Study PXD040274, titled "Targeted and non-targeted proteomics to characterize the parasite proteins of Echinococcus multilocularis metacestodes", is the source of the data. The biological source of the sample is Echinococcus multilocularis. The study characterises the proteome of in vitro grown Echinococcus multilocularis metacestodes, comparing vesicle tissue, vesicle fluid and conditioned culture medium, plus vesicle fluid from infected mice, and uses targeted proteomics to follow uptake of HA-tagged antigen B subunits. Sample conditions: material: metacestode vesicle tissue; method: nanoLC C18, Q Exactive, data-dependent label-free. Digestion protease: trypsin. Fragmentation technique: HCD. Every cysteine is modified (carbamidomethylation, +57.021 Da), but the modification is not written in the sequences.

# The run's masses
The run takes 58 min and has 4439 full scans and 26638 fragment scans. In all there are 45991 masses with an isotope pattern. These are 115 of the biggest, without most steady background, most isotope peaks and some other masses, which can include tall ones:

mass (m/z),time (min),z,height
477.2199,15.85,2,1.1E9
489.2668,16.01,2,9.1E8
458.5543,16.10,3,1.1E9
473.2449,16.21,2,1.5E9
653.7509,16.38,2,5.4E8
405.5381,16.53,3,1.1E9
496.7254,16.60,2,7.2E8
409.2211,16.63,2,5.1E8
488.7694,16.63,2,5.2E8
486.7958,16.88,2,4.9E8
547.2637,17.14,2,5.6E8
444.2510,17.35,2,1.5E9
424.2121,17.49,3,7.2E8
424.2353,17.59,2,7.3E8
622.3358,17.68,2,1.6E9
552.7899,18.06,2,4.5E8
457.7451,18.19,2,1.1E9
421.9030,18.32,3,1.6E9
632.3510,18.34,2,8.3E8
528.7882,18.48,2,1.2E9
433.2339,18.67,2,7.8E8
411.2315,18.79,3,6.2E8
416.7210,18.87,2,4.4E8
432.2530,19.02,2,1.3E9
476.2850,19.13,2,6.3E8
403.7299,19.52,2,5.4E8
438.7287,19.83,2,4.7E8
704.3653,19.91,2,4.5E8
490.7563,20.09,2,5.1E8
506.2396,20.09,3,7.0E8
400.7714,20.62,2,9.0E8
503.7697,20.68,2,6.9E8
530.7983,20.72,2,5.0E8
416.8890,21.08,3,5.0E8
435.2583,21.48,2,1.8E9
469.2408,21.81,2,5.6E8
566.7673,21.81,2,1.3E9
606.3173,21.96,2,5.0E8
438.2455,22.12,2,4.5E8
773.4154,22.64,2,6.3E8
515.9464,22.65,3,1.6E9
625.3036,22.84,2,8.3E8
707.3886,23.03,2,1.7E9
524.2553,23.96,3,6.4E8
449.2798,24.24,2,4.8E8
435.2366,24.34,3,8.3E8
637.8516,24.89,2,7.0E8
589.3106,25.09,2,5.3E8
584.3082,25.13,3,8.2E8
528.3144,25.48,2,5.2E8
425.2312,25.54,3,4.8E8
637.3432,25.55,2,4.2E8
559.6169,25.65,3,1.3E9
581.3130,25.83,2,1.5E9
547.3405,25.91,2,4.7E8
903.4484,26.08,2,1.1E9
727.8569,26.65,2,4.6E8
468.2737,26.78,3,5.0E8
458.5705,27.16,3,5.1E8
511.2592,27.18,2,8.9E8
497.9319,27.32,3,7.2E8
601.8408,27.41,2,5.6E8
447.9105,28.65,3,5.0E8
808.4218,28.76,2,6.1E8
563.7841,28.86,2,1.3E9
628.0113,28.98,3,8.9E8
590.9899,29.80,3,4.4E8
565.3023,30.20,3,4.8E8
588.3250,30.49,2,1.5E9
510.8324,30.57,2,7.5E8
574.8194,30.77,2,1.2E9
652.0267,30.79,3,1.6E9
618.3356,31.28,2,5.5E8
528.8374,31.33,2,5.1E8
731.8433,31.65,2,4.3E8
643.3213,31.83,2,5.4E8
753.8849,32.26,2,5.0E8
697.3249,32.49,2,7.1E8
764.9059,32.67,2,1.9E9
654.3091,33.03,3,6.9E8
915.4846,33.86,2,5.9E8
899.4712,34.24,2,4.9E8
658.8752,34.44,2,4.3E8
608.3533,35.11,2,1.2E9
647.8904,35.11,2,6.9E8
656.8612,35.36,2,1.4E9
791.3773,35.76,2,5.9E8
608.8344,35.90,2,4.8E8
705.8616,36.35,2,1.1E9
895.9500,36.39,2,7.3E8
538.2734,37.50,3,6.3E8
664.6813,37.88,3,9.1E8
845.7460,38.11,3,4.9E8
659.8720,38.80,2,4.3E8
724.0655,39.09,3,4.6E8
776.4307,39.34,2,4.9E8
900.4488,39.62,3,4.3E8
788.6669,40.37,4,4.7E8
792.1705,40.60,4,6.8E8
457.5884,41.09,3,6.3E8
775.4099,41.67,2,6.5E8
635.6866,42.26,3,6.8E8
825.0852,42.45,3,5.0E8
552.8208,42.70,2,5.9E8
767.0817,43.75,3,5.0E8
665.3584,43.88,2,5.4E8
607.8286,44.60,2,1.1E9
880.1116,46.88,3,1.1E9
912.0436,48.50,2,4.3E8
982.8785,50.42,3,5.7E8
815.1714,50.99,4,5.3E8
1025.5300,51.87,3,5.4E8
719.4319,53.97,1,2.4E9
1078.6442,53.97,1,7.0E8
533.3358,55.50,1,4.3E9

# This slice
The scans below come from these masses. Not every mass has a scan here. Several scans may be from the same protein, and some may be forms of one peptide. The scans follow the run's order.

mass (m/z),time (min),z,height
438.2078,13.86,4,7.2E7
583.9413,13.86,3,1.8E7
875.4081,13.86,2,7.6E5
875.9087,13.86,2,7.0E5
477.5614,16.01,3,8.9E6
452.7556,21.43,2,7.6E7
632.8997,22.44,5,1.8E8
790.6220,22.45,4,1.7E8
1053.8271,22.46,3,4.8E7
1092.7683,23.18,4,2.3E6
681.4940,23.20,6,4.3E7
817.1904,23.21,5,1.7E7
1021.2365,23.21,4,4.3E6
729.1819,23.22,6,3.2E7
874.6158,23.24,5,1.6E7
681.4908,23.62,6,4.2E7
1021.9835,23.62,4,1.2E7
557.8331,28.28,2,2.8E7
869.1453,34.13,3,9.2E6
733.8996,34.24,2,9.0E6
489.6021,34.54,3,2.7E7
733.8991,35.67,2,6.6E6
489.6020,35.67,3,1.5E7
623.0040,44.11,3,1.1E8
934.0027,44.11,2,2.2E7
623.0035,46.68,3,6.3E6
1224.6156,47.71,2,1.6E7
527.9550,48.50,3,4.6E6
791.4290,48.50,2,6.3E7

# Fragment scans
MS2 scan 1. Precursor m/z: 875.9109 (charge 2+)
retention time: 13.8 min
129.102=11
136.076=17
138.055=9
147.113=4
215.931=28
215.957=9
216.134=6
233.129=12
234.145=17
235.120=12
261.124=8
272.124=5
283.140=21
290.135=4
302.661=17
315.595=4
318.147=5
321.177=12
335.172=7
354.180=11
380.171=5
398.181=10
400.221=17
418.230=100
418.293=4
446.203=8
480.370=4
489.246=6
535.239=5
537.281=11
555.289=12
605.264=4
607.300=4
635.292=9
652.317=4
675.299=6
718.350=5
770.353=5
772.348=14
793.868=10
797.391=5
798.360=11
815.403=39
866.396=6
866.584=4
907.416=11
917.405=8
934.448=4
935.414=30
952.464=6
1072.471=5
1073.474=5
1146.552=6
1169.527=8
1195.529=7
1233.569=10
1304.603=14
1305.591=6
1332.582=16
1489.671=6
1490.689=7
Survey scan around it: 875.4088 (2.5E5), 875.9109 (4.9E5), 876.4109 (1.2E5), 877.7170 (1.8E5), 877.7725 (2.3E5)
Top candidate: YPGQASGHHPYHPSSK picked at isotope +1
Certainty: 99%
Identified fragments:
129.102,y1-18
136.076,Imm-Y
147.113,y1
216.134,y2-18
233.129,a2
234.145,y2
235.120,HP internal
261.124,b2
272.124,PSS internal
283.140,PGQ internal
318.147,b3
321.177,y3
354.180,PGQA internal
398.181,HPY internal
400.221,y4-18
418.230,y4
446.203,b4
535.239,HHPY internal
537.281,y5-18
555.289,y5
718.350,y6
770.353,a8
793.868,y15^2+
797.391,y7-18
798.360,b8
815.403,y7
866.396,p-18^2+
907.416,a9
917.405,b9-18
934.448,y8-18
935.414,b9
952.464,y8
1146.552,y10
1195.529,b11
1233.569,y11
1304.603,y12
1332.582,b12
1489.671,y14

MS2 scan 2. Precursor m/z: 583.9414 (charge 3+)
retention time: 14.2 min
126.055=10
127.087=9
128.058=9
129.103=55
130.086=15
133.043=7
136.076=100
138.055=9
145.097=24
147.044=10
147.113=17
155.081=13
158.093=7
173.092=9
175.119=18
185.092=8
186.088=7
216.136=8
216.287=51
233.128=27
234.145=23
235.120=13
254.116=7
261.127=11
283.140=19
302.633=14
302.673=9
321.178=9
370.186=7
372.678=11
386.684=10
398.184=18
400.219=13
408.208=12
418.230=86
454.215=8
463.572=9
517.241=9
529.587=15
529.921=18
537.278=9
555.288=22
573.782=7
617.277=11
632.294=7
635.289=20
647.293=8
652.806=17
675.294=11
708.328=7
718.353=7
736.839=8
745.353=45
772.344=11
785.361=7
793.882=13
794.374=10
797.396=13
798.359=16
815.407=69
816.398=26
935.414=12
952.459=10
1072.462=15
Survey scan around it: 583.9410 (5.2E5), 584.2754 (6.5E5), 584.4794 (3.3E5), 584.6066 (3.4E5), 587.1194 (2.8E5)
Top candidate: YPGQASGHHPYHPSSK
Certainty: 99%
Identified fragments:
127.087,PG-28 internal
129.103,y1-18
130.086,y1-17
136.076,Imm-Y
147.113,y1
155.081,PG internal
158.093,GQ-28 internal
185.092,PS internal
186.088,GQ internal
216.136,y2-18
233.128,a2
234.145,y2
235.120,HP internal
261.127,b2
283.140,PGQ internal
321.178,y3
398.184,HPY internal
400.219,y4-18
408.208,y7^2+
418.230,y4
517.241,b5
529.587,y15^3+
529.921,y15^3+ M+1
537.278,y5-18
555.288,y5
573.782,y10^2+
652.806,y12^2+
708.328,y13-17^2+
718.353,y6
736.839,y14-17^2+
745.353,y14^2+
785.361,y15-17^2+
793.882,y15^2+
797.396,y7-18
798.359,b8
815.407,y7
935.414,b9
952.459,y8

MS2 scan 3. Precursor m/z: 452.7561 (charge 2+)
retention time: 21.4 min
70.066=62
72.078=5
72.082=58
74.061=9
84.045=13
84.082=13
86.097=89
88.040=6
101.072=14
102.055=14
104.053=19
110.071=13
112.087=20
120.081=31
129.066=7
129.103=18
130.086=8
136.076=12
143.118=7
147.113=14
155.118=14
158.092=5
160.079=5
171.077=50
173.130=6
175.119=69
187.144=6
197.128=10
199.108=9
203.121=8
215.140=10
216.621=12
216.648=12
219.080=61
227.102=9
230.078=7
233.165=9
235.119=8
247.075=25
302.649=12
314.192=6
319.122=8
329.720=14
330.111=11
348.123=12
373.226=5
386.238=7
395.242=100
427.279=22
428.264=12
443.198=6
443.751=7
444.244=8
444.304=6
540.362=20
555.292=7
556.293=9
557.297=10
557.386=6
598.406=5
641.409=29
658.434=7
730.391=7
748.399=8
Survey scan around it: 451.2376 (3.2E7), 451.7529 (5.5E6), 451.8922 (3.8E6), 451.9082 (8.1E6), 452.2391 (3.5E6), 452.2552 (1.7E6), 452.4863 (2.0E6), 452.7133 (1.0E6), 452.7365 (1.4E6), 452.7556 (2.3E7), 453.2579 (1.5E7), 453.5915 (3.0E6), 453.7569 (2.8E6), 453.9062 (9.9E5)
Top candidate: DMTLLRR
Certainty: 99%
Identified fragments:
74.061,Imm-T
86.097,Imm-L/I
88.040,a1
104.053,Imm-M
112.087,Imm-R-17
158.092,y1-17
175.119,y1
187.144,TL-28 internal
197.128,TL-18 internal
215.140,TL internal
219.080,a2
247.075,b2
314.192,y2-17
329.720,y5^2+
330.111,b3-18
348.123,b3
386.238,y6-18^2+
395.242,y6^2+
427.279,y3-17
443.198,b4-18
443.751,p-18^2+
444.244,p-17^2+
444.304,y3
540.362,y4-17
557.386,y4
641.409,y5-17
658.434,y5
730.391,b6

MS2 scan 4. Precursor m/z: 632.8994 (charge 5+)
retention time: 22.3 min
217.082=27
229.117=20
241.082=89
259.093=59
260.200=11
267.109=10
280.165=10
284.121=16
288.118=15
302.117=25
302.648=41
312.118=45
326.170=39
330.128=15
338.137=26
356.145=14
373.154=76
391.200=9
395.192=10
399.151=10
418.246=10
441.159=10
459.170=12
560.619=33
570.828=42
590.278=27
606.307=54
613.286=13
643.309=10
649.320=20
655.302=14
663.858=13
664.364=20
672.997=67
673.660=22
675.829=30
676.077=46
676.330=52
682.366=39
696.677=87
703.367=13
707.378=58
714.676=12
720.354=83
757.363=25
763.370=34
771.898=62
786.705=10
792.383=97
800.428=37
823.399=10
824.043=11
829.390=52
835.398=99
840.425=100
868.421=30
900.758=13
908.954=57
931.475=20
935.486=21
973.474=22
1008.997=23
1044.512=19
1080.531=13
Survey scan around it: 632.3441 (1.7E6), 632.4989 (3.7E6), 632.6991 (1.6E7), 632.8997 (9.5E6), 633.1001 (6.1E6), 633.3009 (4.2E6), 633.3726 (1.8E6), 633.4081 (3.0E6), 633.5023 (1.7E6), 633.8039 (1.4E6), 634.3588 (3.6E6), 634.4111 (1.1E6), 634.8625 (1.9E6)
Top candidate: EAEEPVESEAAAEHHESGEAIRPAEVTQR picked at isotope +2
Certainty: 98%
Identified fragments:
217.082,ES internal
229.117,VE internal
241.082,EE-18 internal
259.093,EE internal
267.109,EH internal
288.118,SEA internal
312.118,b3-18
326.170,EPV internal
330.128,b3
356.145,EEP internal
441.159,b4-18
459.170,b4
560.619,y15^3+
570.828,y10^2+
606.307,y16^3+
613.286,PVESEA internal
649.320,y17^3+
655.302,b6
663.858,y12^2+
664.364,y12^2+ M+1
672.997,y18^3+
696.677,y19^3+
703.367,y6
707.378,y13^2+
720.354,y20^3+
763.370,y21^3+
771.898,y14^2+
792.383,y22^3+
800.428,y7
835.398,y23^3+
840.425,y15^2+
868.421,y24^3+
900.758,y25^3+
908.954,y16^2+
973.474,y17^2+
1008.997,y18^2+
1044.512,y19^2+

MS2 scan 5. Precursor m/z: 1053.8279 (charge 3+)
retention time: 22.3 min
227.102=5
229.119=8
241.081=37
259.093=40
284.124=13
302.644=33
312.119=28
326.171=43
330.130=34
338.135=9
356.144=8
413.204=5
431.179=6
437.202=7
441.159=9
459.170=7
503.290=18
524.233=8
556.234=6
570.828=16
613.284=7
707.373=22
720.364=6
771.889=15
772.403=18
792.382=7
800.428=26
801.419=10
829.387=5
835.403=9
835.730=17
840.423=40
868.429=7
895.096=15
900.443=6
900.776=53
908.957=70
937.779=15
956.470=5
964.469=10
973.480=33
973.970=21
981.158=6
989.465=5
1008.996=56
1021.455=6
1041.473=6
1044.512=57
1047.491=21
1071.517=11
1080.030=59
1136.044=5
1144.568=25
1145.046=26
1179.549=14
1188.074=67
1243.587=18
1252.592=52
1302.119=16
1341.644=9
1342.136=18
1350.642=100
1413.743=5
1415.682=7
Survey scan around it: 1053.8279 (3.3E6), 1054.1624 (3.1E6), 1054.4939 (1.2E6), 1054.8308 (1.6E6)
Top candidate: EAEEPVESEAAAEHHESGEAIRPAEVTQR picked at isotope +1
Certainty: 95%
Identified fragments:
227.102,EP internal
229.119,VE internal
241.081,EE-18 internal
259.093,EE internal
312.119,b3-18
326.171,EPV internal
330.130,b3
338.135,EEP-18 internal
356.144,EEP internal
413.204,PVES internal
431.179,a4
441.159,b4-18
459.170,b4
503.290,y4
556.234,b5
570.828,y10^2+
613.284,PVESEA internal
707.373,y13^2+
771.889,y14^2+
800.428,y7
840.423,y15^2+
900.443,y16-17^2+
908.957,y16^2+
964.469,y17-18^2+
973.480,y17^2+
1008.996,y18^2+
1044.512,y19^2+
1047.491,p-18^3+
1071.517,y20-17^2+
1080.030,y20^2+
1136.044,y21-17^2+
1144.568,y21^2+
1179.549,y22-17^2+
1188.074,y22^2+
1243.587,y23-18^2+
1252.592,y23^2+
1302.119,y24^2+
1341.644,y25-18^2+
1342.136,y25-17^2+
1350.642,y25^2+
1413.743,y13

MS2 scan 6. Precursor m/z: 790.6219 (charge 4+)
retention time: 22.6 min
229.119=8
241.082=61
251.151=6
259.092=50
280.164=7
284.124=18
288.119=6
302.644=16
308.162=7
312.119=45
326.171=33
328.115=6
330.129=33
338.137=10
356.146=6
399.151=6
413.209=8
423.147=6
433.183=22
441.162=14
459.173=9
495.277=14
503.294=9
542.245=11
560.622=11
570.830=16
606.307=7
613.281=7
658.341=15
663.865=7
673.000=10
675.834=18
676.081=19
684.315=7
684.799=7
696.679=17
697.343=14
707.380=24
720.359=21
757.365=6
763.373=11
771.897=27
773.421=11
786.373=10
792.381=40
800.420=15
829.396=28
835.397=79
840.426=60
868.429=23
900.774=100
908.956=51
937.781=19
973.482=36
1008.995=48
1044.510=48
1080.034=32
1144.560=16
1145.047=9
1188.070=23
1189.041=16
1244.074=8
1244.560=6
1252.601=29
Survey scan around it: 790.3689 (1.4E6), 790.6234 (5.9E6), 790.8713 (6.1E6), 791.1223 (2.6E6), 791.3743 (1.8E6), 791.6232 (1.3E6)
Top candidate: EAEEPVESEAAAEHHESGEAIRPAEVTQR picked at isotope +1
Certainty: 98%
Identified fragments:
229.119,VE internal
241.082,EE-18 internal
259.092,EE internal
288.119,SEA internal
308.162,y5-17^2+
312.119,b3-18
326.171,EPV internal
330.129,b3
338.137,EEP-18 internal
356.146,EEP internal
441.162,b4-18
459.173,b4
503.294,y4
542.245,PVESE internal
560.622,y15^3+
570.830,y10^2+
606.307,y16^3+
613.281,PVESEA internal
663.865,y12^2+
673.000,y18^3+
696.679,y19^3+
707.380,y13^2+
720.359,y20^3+
763.373,y21^3+
771.897,y14^2+
792.381,y22^3+
800.420,y7
835.397,y23^3+
840.426,y15^2+
868.429,y24^3+
900.774,y25^3+
908.956,y16^2+
973.482,y17^2+
1008.995,y18^2+
1044.510,y19^2+
1080.034,y20^2+
1144.560,y21^2+
1188.070,y22^2+
1244.074,y23-17^2+
1252.601,y23^2+

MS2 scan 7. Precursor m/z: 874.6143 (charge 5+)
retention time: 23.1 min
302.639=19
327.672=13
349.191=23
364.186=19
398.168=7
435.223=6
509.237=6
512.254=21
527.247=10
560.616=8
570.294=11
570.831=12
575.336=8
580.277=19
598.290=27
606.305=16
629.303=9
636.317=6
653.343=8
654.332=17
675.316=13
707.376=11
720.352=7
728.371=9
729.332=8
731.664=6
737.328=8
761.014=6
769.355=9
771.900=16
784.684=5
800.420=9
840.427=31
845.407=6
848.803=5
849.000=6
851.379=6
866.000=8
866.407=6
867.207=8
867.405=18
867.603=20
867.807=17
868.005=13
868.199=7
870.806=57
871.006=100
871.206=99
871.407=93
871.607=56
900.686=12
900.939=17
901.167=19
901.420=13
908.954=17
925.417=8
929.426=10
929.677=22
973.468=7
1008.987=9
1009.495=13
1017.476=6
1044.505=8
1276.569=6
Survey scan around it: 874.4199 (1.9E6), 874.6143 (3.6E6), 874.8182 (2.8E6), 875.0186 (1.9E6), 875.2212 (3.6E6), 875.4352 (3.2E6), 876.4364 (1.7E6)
Top candidate: ERRPN[+0.9840]DVGEREAEEPVESEAAAEHHESGEAIRPAEVTQR picked at isotope +1
Certainty: 85%
Identified fragments:
327.672,b5^2+
560.616,y15^3+
570.831,y10^2+
606.305,y16^3+
636.317,b5-18
654.332,b5
707.376,y13^2+
720.352,y20^3+
737.328,b19^3+
761.014,b20^3+
769.355,b6
771.900,y14^2+
784.684,b21^3+
800.420,y7
840.427,y15^2+
851.379,b23^3+
870.806,p-18^5+
871.006,p-17^5+
871.206,p-17^5+ M+1
871.407,p-17^5+ M+2
871.607,p-17^5+ M+3
908.954,y16^2+
973.468,y17^2+
1008.987,y18^2+
1009.495,y18^2+ M+1
1044.505,y19^2+
1276.569,b23^2+

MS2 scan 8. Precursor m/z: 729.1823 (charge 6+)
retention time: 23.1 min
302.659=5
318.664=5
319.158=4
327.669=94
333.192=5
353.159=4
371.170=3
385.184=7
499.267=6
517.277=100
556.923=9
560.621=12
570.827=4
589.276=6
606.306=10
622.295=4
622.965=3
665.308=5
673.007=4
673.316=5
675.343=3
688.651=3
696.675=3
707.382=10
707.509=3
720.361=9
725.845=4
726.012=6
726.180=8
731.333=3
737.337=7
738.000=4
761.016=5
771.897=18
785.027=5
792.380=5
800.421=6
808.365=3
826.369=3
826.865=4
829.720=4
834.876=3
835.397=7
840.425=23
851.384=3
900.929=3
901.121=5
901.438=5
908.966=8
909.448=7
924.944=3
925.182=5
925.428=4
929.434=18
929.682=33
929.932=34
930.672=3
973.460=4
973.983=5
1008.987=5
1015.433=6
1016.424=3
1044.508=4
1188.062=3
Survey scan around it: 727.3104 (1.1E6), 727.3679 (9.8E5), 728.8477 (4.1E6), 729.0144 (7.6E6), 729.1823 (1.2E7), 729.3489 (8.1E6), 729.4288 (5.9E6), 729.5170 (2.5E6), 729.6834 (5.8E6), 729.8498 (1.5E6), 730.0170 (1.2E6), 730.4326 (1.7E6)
Top candidate: ERRPN[+0.9840]DVGEREAEEPVESEAAAEHHESGEAIRPAEVTQR picked at isotope +2
Certainty: 90%
Identified fragments:
318.664,b5-18^2+
319.158,b5-17^2+
327.669,b5^2+
385.184,b6^2+
556.923,b14^3+
560.621,y15^3+
570.827,y10^2+
589.276,b15^3+
606.306,y16^3+
622.295,b16^3+
665.308,b17^3+
673.007,y18^3+
696.675,y19^3+
707.382,y13^2+
720.361,y20^3+
725.845,p-18^6+
726.012,p-17^6+
726.180,p-17^6+ M+1
737.337,b19^3+
761.016,b20^3+
771.897,y14^2+
792.380,y22^3+
800.421,y7
808.365,b22^3+
826.369,b14-17^2+
826.865,b14-17^2+ M+1
834.876,b14^2+
835.397,y23^3+
840.425,y15^2+
851.384,b23^3+
908.966,y16^2+
973.460,y17^2+
1008.987,y18^2+
1044.508,y19^2+
1188.062,y22^2+

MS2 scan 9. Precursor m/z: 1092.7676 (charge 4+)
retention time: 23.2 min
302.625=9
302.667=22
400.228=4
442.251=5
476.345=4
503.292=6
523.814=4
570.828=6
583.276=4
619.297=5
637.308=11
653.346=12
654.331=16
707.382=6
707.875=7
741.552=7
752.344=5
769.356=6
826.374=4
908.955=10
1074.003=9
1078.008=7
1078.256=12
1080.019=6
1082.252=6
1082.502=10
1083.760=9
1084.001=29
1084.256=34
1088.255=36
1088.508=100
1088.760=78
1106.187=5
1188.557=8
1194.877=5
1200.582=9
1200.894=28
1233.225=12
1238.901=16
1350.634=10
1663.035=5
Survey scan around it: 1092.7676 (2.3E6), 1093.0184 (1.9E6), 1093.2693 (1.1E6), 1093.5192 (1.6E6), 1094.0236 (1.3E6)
Top candidate: ERRPN[+0.9840]DVGEREAEEPVESEAAAEHHESGEAIRPAEVTQR
Certainty: 60%
Identified fragments:
442.251,b3
503.292,y4
570.828,y10^2+
637.308,b5-17
654.331,b5
707.382,y13^2+
769.356,b6
826.374,b14-17^2+
908.955,y16^2+
1080.019,y20^2+
1088.255,p-18^4+
1088.508,p-17^4+
1088.760,p-17^4+ M+1
1200.582,y33^3+
1238.901,y34^3+
1350.634,y25^2+

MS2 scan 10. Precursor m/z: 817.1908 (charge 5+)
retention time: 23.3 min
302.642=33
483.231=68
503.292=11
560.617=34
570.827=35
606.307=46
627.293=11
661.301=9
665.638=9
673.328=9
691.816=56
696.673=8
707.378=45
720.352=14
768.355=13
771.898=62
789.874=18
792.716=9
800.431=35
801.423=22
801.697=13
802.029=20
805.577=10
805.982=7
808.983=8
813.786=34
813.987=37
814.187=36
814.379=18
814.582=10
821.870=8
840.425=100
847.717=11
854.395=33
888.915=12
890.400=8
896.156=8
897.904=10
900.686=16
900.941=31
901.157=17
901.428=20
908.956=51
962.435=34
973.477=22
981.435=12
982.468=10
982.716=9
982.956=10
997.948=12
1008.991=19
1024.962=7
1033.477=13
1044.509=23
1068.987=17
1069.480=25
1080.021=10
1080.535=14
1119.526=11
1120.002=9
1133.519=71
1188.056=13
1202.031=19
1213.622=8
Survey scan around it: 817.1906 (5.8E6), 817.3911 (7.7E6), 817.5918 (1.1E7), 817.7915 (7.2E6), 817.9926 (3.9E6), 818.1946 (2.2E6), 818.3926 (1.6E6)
Top candidate: RPNDVGEREAEEPVESEAAAEHHESGEAIRPAEVTQR
Certainty: 99%
Identified fragments:
483.231,b4
503.292,y4
560.617,y15^3+
570.827,y10^2+
606.307,y16^3+
627.293,b11^2+
665.638,b18^3+
691.816,b12^2+
696.673,y19^3+
707.378,y13^2+
720.352,y20^3+
768.355,b7
771.898,y14^2+
789.874,b14^2+
800.431,y7
801.697,b22^3+
802.029,b22^3+ M+1
813.786,p-17^5+
813.987,p-17^5+ M+1
814.187,p-17^5+ M+2
840.425,y15^2+
854.395,b15^2+
888.915,b16-18^2+
890.400,b24^3+
897.904,b16^2+
908.956,y16^2+
962.435,b17^2+
973.477,y17^2+
981.435,b27^3+
997.948,b18^2+
1008.991,y18^2+
1024.962,b19-17^2+
1033.477,b19^2+
1044.509,y19^2+
1068.987,b20^2+
1069.480,b20^2+ M+1
1080.021,y20^2+
1133.519,b21^2+
1188.056,y22^2+
1202.031,b22^2+

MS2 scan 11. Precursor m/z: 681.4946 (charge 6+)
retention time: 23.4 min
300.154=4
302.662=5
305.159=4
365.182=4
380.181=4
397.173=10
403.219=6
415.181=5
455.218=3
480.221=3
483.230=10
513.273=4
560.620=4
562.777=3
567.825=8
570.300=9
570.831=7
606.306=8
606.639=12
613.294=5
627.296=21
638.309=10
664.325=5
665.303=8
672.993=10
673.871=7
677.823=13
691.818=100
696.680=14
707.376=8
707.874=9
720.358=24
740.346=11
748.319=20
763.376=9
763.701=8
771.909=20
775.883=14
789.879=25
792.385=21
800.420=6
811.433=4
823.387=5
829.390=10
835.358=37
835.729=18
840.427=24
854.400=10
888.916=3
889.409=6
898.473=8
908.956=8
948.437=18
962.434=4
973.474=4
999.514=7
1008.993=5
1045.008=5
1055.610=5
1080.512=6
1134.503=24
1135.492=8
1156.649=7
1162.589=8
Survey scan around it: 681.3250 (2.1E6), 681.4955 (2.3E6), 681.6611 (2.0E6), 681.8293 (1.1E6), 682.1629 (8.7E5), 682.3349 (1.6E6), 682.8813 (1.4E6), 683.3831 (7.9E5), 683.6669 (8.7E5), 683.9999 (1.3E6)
Top candidate: RPNDVGEREAEEPVESEAAAEHHESGEAIRPAEVTQR picked at isotope +2
Certainty: 99%
Identified fragments:
300.154,AEV internal
483.230,b4
560.620,y15^3+
562.777,b10^2+
570.831,y10^2+
606.306,y16^3+
606.639,y16^3+ M+1
627.296,b11^2+
672.993,y18^3+
691.818,b12^2+
696.680,y19^3+
707.376,y13^2+
707.874,y13^2+ M+1
720.358,y20^3+
740.346,b13^2+
763.376,y21^3+
789.879,b14^2+
792.385,y22^3+
800.420,y7
840.427,y15^2+
854.400,b15^2+
888.916,b16-18^2+
889.409,b16-17^2+
908.956,y16^2+
962.434,b17^2+
973.474,y17^2+
1008.993,y18^2+

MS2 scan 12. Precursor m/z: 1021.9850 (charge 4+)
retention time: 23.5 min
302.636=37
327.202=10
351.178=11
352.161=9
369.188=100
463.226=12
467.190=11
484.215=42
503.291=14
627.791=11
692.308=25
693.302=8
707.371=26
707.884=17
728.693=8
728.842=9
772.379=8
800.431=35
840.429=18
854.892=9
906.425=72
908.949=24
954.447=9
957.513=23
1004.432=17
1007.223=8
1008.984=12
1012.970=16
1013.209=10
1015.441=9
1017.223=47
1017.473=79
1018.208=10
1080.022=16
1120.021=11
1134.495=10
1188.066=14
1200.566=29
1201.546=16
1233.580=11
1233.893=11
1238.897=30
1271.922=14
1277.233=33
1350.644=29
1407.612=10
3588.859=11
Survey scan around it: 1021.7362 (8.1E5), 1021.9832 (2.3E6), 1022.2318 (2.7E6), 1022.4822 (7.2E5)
Top candidate: RPN[+0.9840]DVGEREAEEPVESEAAAEHHESGEAIRPAEVTQR picked at isotope +2
Certainty: 90%
Identified fragments:
351.178,b3-18
352.161,b3-17
369.188,b3
463.226,b8^2+
467.190,b4-17
484.215,b4
503.291,y4
627.791,b11^2+
692.308,b12^2+
707.371,y13^2+
800.431,y7
840.429,y15^2+
854.892,b15^2+
908.949,y16^2+
1008.984,y18^2+
1017.223,p-17^4+
1017.473,p-17^4+ M+1
1080.022,y20^2+
1188.066,y22^2+
1200.566,y33^3+
1238.897,y34^3+
1277.233,y35^3+
1350.644,y25^2+
1407.612,b26^2+

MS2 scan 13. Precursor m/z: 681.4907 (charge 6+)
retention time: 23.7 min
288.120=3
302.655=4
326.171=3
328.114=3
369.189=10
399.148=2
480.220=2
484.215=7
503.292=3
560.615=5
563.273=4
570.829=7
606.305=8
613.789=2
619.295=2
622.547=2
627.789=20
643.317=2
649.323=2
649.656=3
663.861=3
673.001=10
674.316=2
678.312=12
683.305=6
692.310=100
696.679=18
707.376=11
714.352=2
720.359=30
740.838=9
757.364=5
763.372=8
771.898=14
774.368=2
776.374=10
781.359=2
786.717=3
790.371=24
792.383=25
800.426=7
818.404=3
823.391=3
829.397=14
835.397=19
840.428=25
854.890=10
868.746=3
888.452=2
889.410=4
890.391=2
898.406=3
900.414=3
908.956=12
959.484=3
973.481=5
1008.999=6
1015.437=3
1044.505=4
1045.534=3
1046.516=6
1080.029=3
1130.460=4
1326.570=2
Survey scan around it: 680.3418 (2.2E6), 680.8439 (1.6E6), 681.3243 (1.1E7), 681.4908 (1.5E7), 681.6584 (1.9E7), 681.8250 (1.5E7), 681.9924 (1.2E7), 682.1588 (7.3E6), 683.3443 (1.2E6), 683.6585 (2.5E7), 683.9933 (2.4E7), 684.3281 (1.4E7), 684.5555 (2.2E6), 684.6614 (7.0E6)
Top candidate: RPN[+0.9840]DVGEREAEEPVESEAAAEHHESGEAIRPAEVTQR picked at isotope +1
Certainty: 90%
Identified fragments:
288.120,SEA internal
326.171,EPV internal
328.114,PN[+0.9840]D internal
369.189,b3
484.215,b4
503.292,y4
560.615,y15^3+
563.273,b10^2+
570.829,y10^2+
606.305,y16^3+
627.789,b11^2+
649.323,y17^3+
649.656,y17^3+ M+1
663.861,y12^2+
673.001,y18^3+
683.305,b12-18^2+
692.310,b12^2+
696.679,y19^3+
707.376,y13^2+
720.359,y20^3+
740.838,b13^2+
763.372,y21^3+
771.898,y14^2+
781.359,b14-18^2+
790.371,b14^2+
792.383,y22^3+
800.426,y7
835.397,y23^3+
840.428,y15^2+
854.890,b15^2+
889.410,b16-18^2+
898.406,b16^2+
908.956,y16^2+
973.481,y17^2+
1008.999,y18^2+
1080.029,y20^2+
1326.570,b24-18^2+

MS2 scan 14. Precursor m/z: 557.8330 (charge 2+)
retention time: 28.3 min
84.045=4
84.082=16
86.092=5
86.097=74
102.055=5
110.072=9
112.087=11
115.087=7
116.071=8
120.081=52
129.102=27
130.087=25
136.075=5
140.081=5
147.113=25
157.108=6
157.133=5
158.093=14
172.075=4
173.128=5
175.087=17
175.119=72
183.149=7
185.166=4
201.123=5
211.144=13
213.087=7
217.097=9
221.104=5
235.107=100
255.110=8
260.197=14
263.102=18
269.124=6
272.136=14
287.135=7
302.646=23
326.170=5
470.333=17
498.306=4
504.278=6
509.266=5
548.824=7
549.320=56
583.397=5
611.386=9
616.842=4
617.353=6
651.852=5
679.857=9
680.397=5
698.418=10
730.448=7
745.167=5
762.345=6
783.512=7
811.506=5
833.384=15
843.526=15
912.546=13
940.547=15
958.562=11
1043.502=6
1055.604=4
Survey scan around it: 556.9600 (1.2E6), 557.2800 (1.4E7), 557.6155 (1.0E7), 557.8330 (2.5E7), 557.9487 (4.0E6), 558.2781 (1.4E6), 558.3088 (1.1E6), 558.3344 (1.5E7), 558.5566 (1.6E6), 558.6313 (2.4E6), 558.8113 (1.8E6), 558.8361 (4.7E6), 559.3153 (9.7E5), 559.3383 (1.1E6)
Top candidate: RDILISLER
Certainty: 99%
Identified fragments:
84.045,Imm-E-18
86.097,Imm-L/I
102.055,Imm-E
112.087,Imm-R-17
157.108,y1-18
158.093,y1-17
175.119,y1
255.110,b2-17
272.136,b2
287.135,y2-17
498.306,b4
504.278,y4
548.824,p-18^2+
549.320,p-17^2+
583.397,a5
611.386,b5
617.353,y5
680.397,b6-18
698.418,b6
730.448,y6
783.512,a7
811.506,b7
843.526,y7
912.546,a8
940.547,b8
958.562,y8

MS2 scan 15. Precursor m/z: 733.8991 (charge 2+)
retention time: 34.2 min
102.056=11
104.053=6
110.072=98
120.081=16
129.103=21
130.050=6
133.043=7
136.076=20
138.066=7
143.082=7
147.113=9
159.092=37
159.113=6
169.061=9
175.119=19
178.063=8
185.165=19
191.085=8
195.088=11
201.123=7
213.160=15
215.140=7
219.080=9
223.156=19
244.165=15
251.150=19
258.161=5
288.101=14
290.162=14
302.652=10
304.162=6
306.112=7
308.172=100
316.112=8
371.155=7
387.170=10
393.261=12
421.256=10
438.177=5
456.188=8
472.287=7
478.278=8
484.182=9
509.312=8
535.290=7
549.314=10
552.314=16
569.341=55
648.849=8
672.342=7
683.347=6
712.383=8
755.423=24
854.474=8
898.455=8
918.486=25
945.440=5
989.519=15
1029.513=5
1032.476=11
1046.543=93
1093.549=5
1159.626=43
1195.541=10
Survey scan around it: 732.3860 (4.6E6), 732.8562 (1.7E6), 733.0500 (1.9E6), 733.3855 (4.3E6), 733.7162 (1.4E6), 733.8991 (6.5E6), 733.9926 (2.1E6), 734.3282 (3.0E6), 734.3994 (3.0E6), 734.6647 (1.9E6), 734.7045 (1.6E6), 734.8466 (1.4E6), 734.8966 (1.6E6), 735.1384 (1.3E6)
Top candidate: LGHLGAYWPPSLR
Certainty: 99%
Identified fragments:
110.072,Imm-H
136.076,Imm-Y
159.092,Imm-W
175.119,y1
195.088,GH internal
201.123,SL internal
223.156,HL-28 internal
251.150,HL internal
290.162,b3-18
308.172,b3
393.261,a4
421.256,b4
472.287,y4
478.278,b5
549.314,b6
552.314,y5-17
569.341,y5
648.849,y11^2+
712.383,b7
755.423,y6
898.455,b8
918.486,y7
989.519,y8
1029.513,y9-17
1046.543,y9
1159.626,y10

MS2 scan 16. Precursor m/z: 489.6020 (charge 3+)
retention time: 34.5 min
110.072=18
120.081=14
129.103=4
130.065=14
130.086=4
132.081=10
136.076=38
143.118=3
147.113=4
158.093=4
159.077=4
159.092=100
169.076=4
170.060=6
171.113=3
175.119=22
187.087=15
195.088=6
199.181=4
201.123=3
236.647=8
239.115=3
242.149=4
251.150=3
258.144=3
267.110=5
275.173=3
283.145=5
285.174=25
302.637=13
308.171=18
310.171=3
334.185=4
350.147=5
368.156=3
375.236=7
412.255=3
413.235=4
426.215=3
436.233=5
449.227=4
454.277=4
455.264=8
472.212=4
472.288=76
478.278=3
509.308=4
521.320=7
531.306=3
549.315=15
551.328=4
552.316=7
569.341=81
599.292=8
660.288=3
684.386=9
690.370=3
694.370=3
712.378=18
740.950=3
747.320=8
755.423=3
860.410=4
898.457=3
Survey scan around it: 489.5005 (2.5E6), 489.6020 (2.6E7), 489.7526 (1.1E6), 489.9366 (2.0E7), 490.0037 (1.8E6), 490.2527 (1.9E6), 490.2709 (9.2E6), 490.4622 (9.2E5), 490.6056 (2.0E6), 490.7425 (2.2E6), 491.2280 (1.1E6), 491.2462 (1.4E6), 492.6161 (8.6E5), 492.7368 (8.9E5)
Same neutral mass as scan 15, at another charge and at about the same time. Recurring here: that scan's b5, b6, b7, b8, y1, y4, y5 and y6.
Top candidate: LGHLGAYWPPSLR
Certainty: 99%
Identified fragments:
110.072,Imm-H
136.076,Imm-Y
143.118,a2
158.093,y1-17
159.092,Imm-W
171.113,b2
175.119,y1
195.088,GH internal
201.123,SL internal
236.647,y4^2+
242.149,LGA internal
251.150,HL internal
285.174,y5^2+
308.171,b3
350.147,YW internal
375.236,y3
454.277,y4-18
455.264,y4-17
472.288,y4
478.278,b5
521.320,a6
531.306,b6-18
549.315,b6
551.328,y5-18
552.316,y5-17
569.341,y5
684.386,a7
694.370,b7-18
712.378,b7
755.423,y6
898.457,b8

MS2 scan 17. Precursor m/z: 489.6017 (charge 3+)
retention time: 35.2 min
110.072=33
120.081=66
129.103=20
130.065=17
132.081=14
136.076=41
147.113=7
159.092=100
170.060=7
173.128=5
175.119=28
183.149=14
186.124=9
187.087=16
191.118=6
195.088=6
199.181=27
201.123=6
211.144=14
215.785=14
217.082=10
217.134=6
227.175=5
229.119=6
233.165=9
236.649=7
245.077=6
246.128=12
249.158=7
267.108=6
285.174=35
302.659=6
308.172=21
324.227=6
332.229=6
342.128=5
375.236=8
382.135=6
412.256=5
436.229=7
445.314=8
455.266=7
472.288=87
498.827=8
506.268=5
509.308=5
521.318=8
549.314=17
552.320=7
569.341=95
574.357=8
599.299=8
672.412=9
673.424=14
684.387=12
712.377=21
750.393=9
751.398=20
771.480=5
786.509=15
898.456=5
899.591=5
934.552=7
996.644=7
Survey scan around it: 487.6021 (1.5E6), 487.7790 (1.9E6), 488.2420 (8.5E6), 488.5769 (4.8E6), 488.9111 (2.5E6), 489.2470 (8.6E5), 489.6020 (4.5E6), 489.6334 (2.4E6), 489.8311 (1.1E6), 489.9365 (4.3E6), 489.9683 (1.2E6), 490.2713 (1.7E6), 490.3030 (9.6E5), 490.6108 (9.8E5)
The same neutral mass as scan 15, in a different charge state. Recurring here: that scan's b3, b6, b7, b8, y1, y4 and y5.
Top candidate: LGHLGAYWPPSLR
Certainty: 99%
Identified fragments:
110.072,Imm-H
136.076,Imm-Y
159.092,Imm-W
173.128,SL-28 internal
175.119,y1
195.088,GH internal
201.123,SL internal
236.649,y4^2+
285.174,y5^2+
308.172,b3
375.236,y3
455.266,y4-17
472.288,y4
521.318,a6
549.314,b6
569.341,y5
684.387,a7
712.377,b7
898.456,b8
Probable co-eluting peptide: LIDEPLLVEIGKK/3 at m/z 489.63, with y1 147.113, b2 227.175, y3 332.229, y4 445.314, y5 574.357, y6 673.424, y7 786.509, y8 899.591, y9 996.644

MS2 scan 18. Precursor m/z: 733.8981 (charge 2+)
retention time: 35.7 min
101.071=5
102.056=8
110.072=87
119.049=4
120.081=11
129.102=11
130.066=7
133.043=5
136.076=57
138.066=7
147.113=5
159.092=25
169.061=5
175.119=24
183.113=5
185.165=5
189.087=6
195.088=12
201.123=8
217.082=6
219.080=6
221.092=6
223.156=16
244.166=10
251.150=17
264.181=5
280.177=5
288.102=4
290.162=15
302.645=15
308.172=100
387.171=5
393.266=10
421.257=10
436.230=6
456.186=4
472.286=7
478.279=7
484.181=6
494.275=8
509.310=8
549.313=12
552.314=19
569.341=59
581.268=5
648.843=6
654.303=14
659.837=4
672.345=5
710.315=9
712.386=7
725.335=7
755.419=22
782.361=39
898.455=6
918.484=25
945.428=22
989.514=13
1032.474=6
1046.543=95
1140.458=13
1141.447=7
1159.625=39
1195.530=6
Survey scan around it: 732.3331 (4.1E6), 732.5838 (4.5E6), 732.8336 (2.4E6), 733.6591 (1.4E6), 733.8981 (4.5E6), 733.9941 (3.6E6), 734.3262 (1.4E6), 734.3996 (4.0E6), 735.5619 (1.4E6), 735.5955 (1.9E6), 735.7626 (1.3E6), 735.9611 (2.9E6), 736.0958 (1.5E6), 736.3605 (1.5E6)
The same neutral mass as scan 17, at another charge and at about the same time. Shared peaks include scan 17's b3, b6, b8, y1, y4 and y5.
Top candidate: LGHLGAYWPPSLR
Certainty: 99%
Identified fragments:
110.072,Imm-H
136.076,Imm-Y
159.092,Imm-W
175.119,y1
183.113,SL-18 internal
195.088,GH internal
201.123,SL internal
223.156,HL-28 internal
251.150,HL internal
280.177,a3
290.162,b3-18
308.172,b3
421.257,b4
472.286,y4
478.279,b5
549.313,b6
552.314,y5-17
569.341,y5
648.843,y11^2+
755.419,y6
898.455,b8
918.484,y7
989.514,y8
1046.543,y9
1159.625,y10

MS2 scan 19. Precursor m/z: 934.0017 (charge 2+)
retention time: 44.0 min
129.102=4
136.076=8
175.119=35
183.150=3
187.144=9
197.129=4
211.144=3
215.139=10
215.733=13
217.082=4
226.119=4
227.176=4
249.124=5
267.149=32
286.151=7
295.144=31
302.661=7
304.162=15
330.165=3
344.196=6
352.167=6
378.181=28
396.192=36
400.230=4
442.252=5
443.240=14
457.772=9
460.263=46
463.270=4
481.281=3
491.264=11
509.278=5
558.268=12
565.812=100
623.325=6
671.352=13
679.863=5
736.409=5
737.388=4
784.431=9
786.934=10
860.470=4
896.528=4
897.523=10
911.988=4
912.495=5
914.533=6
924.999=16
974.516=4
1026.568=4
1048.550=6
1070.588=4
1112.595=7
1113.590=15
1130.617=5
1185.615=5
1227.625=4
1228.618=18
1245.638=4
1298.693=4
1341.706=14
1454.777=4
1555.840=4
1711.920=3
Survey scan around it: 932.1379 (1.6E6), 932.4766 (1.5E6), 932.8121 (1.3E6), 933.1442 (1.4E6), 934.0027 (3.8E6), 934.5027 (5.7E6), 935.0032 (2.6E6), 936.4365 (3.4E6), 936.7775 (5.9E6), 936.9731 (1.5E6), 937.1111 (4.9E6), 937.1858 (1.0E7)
Top candidate: FFTLLDSELLLDRER
Certainty: 99%
Identified fragments:
175.119,y1
187.144,TL-28 internal
197.129,TL-18 internal
215.139,TL internal
217.082,SE internal
227.176,LL internal
249.124,FT internal
267.149,a2
286.151,y2-18
295.144,b2
304.162,y2
330.165,SEL internal
378.181,b3-18
396.192,b3
442.252,y3-18
443.240,y3-17
457.772,y7^2+
460.263,y3
481.281,a4
491.264,b4-18
509.278,b4
558.268,y4-17
565.812,y9^2+
623.325,y10^2+
671.352,y5-17
679.863,y11^2+
736.409,y12^2+
737.388,b6
784.431,y6-17
786.934,y13^2+
860.470,y14^2+
896.528,y7-18
897.523,y7-17
914.533,y7
924.999,p-18^2+
1026.568,y8-17
1113.590,y9-17
1130.617,y9
1227.625,y10-18
1228.618,y10-17
1245.638,y10
1341.706,y11-17
1454.777,y12-17
1555.840,y13-17

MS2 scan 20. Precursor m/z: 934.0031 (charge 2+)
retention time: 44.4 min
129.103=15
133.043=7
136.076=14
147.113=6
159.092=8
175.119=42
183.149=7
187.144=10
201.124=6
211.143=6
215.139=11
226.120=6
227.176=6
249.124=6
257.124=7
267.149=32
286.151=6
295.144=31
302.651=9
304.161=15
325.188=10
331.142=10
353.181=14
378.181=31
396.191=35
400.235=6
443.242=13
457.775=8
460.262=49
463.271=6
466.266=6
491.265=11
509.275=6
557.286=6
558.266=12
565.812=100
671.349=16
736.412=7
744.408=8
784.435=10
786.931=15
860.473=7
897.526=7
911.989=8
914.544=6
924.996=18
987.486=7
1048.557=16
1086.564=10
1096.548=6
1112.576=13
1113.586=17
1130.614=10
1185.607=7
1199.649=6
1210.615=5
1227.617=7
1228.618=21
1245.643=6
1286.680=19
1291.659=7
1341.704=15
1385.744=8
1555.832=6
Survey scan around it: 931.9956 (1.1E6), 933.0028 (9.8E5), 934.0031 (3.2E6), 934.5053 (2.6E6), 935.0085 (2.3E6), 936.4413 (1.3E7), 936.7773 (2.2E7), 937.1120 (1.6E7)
Same precursor as scan 19 and at about the same time. The peaks in common include that scan's y7, y7^2+, y9, y9^2+, y10, y12^2+, y13^2+ and y14^2+.
Top candidate: FFTLLDSELLLDRER
Certainty: 99%
Identified fragments:
175.119,y1
187.144,TL-28 internal
215.139,TL internal
227.176,LL internal
249.124,FT internal
267.149,a2
286.151,y2-18
295.144,b2
304.161,y2
378.181,b3-18
396.191,b3
457.775,y7^2+
460.262,y3
491.265,b4-18
509.275,b4
558.266,y4-17
565.812,y9^2+
671.349,y5-17
736.412,y12^2+
784.435,y6-17
786.931,y13^2+
860.473,y14^2+
914.544,y7
924.996,p-18^2+
1113.586,y9-17
1130.614,y9
1228.618,y10-17
1245.643,y10
1341.704,y11-17
1555.832,y13-17

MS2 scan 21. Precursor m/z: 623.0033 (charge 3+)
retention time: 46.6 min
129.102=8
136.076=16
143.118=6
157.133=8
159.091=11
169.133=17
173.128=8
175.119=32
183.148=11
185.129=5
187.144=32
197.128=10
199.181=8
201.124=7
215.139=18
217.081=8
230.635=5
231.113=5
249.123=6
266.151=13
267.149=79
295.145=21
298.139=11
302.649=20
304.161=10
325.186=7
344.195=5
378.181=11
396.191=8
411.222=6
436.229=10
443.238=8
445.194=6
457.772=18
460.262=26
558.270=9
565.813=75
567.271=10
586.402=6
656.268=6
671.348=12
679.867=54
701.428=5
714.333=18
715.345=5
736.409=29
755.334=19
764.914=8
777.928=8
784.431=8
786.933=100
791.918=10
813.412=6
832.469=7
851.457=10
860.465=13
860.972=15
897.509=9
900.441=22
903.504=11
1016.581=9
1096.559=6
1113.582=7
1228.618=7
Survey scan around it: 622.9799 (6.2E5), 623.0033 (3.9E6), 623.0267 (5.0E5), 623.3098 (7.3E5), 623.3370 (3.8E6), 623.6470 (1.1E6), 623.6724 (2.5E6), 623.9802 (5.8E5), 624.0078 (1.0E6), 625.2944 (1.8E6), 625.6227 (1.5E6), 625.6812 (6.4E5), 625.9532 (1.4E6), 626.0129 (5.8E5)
Same neutral mass as scan 19, in a different charge state, but 3 min later. The peaks in common include scan 19's y2, y3, y7^2+, y9^2+, y11^2+, y12^2+, y13^2+ and y14^2+.
Top candidate: FFTLLDSELLLDRER
Certainty: 99%
Identified fragments:
175.119,y1
187.144,TL-28 internal
197.128,TL-18 internal
215.139,TL internal
217.081,SE internal
230.635,y3^2+
231.113,FT-18 internal
249.123,FT internal
267.149,a2
295.145,b2
304.161,y2
378.181,b3-18
396.191,b3
443.238,y3-17
445.194,LDSE internal
457.772,y7^2+
460.262,y3
558.270,y4-17
565.813,y9^2+
671.348,y5-17
679.867,y11^2+
736.409,y12^2+
777.928,y13-18^2+
784.431,y6-17
786.933,y13^2+
851.457,y14-18^2+
860.465,y14^2+
860.972,y14^2+ M+1
897.509,y7-17
1113.582,y9-17
1228.618,y10-17

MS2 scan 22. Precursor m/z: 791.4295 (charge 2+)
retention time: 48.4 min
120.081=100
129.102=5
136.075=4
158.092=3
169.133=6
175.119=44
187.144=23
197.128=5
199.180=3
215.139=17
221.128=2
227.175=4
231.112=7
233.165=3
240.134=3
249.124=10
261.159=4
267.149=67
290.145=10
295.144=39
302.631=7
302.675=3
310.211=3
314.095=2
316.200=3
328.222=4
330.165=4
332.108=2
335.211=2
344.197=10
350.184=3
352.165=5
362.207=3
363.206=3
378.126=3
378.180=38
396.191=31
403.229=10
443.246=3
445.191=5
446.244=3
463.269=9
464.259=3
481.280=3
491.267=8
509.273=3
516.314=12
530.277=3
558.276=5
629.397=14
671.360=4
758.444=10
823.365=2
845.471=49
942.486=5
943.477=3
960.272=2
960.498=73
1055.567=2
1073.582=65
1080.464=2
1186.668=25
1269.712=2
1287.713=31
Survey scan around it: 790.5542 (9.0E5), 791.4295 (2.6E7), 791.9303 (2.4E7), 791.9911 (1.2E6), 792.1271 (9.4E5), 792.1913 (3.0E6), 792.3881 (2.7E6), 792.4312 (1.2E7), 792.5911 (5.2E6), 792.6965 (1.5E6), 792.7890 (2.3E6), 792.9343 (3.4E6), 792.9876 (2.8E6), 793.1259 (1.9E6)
Compared with scan 21, the neutral mass is about 285.14 Da lighter. Recurring here: that scan's b2, b3 and y1.
Top candidate: FFTLLDSELLLDR
Certainty: 99%
Identified fragments:
120.081,Imm-F
158.092,y1-17
175.119,y1
187.144,TL-28 internal
197.128,TL-18 internal
199.180,LL-28 internal
215.139,TL internal
221.128,FT-28 internal
227.175,LL internal
231.112,FT-18 internal
249.124,FT internal
267.149,a2
290.145,y2
295.144,b2
310.211,TLL-18 internal
314.095,DSE-18 internal
328.222,TLL internal
330.165,SEL internal
332.108,DSE internal
344.197,FTL-18 internal
362.207,FTL internal
378.180,b3-18
396.191,b3
403.229,y3
443.246,TLLD internal
445.191,LDSE internal
481.280,a4
491.267,b4-18
509.273,b4
516.314,y4
629.397,y5
758.444,y6
845.471,y7
942.486,y8-18
943.477,y8-17
960.498,y8
1055.567,y9-18
1073.582,y9
1186.668,y10
1269.712,y11-18
1287.713,y11

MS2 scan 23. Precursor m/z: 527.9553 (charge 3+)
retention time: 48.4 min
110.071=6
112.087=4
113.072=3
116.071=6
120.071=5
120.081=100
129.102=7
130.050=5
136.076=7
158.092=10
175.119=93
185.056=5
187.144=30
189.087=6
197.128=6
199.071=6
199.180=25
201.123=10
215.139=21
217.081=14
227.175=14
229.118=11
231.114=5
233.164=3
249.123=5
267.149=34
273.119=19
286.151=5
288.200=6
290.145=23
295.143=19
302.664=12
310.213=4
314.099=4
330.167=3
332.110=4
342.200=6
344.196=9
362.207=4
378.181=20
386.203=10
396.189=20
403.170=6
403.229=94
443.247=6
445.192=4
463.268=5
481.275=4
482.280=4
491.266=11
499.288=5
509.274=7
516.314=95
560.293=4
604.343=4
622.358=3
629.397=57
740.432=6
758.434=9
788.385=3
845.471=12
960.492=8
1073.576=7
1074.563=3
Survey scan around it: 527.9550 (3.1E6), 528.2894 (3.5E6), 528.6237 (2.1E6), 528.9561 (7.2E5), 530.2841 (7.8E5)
Same neutral mass as scan 22, in a different charge state and at about the same time. Shared peaks include scan 22's y2, y3, y4, y5, y6, y7, y8 and y9.
Top candidate: FFTLLDSELLLDR
Certainty: 99%
Identified fragments:
112.087,Imm-R-17
120.081,Imm-F
158.092,y1-17
175.119,y1
187.144,TL-28 internal
189.087,SE-28 internal
197.128,TL-18 internal
199.071,SE-18 internal
199.180,LL-28 internal
201.123,LD-28 internal
215.139,TL internal
217.081,SE internal
227.175,LL internal
229.118,LD internal
231.114,FT-18 internal
249.123,FT internal
267.149,a2
273.119,y2-17
290.145,y2
295.143,b2
314.099,DSE-18 internal
330.167,SEL internal
332.110,DSE internal
342.200,LLD internal
344.196,FTL-18 internal
362.207,FTL internal
378.181,b3-18
386.203,y3-17
396.189,b3
403.229,y3
443.247,TLLD internal
445.192,LDSE internal
491.266,b4-18
499.288,y4-17
509.274,b4
516.314,y4
604.343,b5-18
622.358,b5
629.397,y5
740.432,y6-18
758.434,y6
845.471,y7
960.492,y8
1073.576,y9

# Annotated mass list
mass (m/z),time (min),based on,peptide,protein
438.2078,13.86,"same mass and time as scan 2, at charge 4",YPGQASGHHPYHPSSK,Expressed conserved protein (A0A068Y422)
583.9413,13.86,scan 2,YPGQASGHHPYHPSSK,Expressed conserved protein (A0A068Y422)
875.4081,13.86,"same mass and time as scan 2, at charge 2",YPGQASGHHPYHPSSK,Expressed conserved protein (A0A068Y422)
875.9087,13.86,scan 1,YPGQASGHHPYHPSSK picked at isotope +1,Expressed conserved protein (A0A068Y422)
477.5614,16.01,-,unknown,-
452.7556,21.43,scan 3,DMTLLRR,Expressed conserved protein (A0A068Y422)
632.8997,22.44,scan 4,EAEEPVESEAAAEHHESGEAIRPAEVTQR picked at isotope +2,Expressed conserved protein (A0A068Y422)
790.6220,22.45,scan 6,EAEEPVESEAAAEHHESGEAIRPAEVTQR picked at isotope +1,Expressed conserved protein (A0A068Y422)
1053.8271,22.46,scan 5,EAEEPVESEAAAEHHESGEAIRPAEVTQR picked at isotope +1,Expressed conserved protein (A0A068Y422)
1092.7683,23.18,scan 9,ERRPN[+0.9840]DVGEREAEEPVESEAAAEHHESGEAIRPAEVTQR (uncertain),"Expressed conserved protein (A0A068Y422), if the peptide is right"
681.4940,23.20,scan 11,RPNDVGEREAEEPVESEAAAEHHESGEAIRPAEVTQR picked at isotope +2,Expressed conserved protein (A0A068Y422)
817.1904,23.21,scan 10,RPNDVGEREAEEPVESEAAAEHHESGEAIRPAEVTQR,Expressed conserved protein (A0A068Y422)
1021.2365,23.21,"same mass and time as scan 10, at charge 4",RPNDVGEREAEEPVESEAAAEHHESGEAIRPAEVTQR,Expressed conserved protein (A0A068Y422)
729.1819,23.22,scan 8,ERRPN[+0.9840]DVGEREAEEPVESEAAAEHHESGEAIRPAEVTQR picked at isotope +2,Expressed conserved protein (A0A068Y422)
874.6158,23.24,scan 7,ERRPN[+0.9840]DVGEREAEEPVESEAAAEHHESGEAIRPAEVTQR picked at isotope +1,Expressed conserved protein (A0A068Y422)
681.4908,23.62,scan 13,RPN[+0.9840]DVGEREAEEPVESEAAAEHHESGEAIRPAEVTQR picked at isotope +1,Expressed conserved protein (A0A068Y422)
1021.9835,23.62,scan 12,RPN[+0.9840]DVGEREAEEPVESEAAAEHHESGEAIRPAEVTQR picked at isotope +2,Expressed conserved protein (A0A068Y422)
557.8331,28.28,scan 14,RDILISLER,Expressed conserved protein (A0A068Y422)
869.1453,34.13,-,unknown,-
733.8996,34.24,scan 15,LGHLGAYWPPSLR,Expressed conserved protein (A0A068Y422)
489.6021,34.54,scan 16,LGHLGAYWPPSLR,Expressed conserved protein (A0A068Y422)
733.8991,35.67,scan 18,LGHLGAYWPPSLR,Expressed conserved protein (A0A068Y422)
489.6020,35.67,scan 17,LGHLGAYWPPSLR,Expressed conserved protein (A0A068Y422)
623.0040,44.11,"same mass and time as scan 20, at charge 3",FFTLLDSELLLDRER,Expressed conserved protein (A0A068Y422)
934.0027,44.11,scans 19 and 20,FFTLLDSELLLDRER,Expressed conserved protein (A0A068Y422)
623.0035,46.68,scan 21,FFTLLDSELLLDRER,Expressed conserved protein (A0A068Y422)
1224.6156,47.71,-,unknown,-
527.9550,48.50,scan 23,FFTLLDSELLLDR,Expressed conserved protein (A0A068Y422)
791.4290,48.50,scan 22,FFTLLDSELLLDR,Expressed conserved protein (A0A068Y422)

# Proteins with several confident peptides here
- Scans 1, 2, 3, 4, 5, 6, 7, 8, 10, 11, 12, 13, 14, 15, 16, 17, 18, 19, 20, 21, 22 and 23: 9 peptides of Expressed conserved protein (EmuJ_000412500, A0A068Y422). These scans cover residues 21-87 and 95-123 of its 124 residues. Scan 9 may belong here too.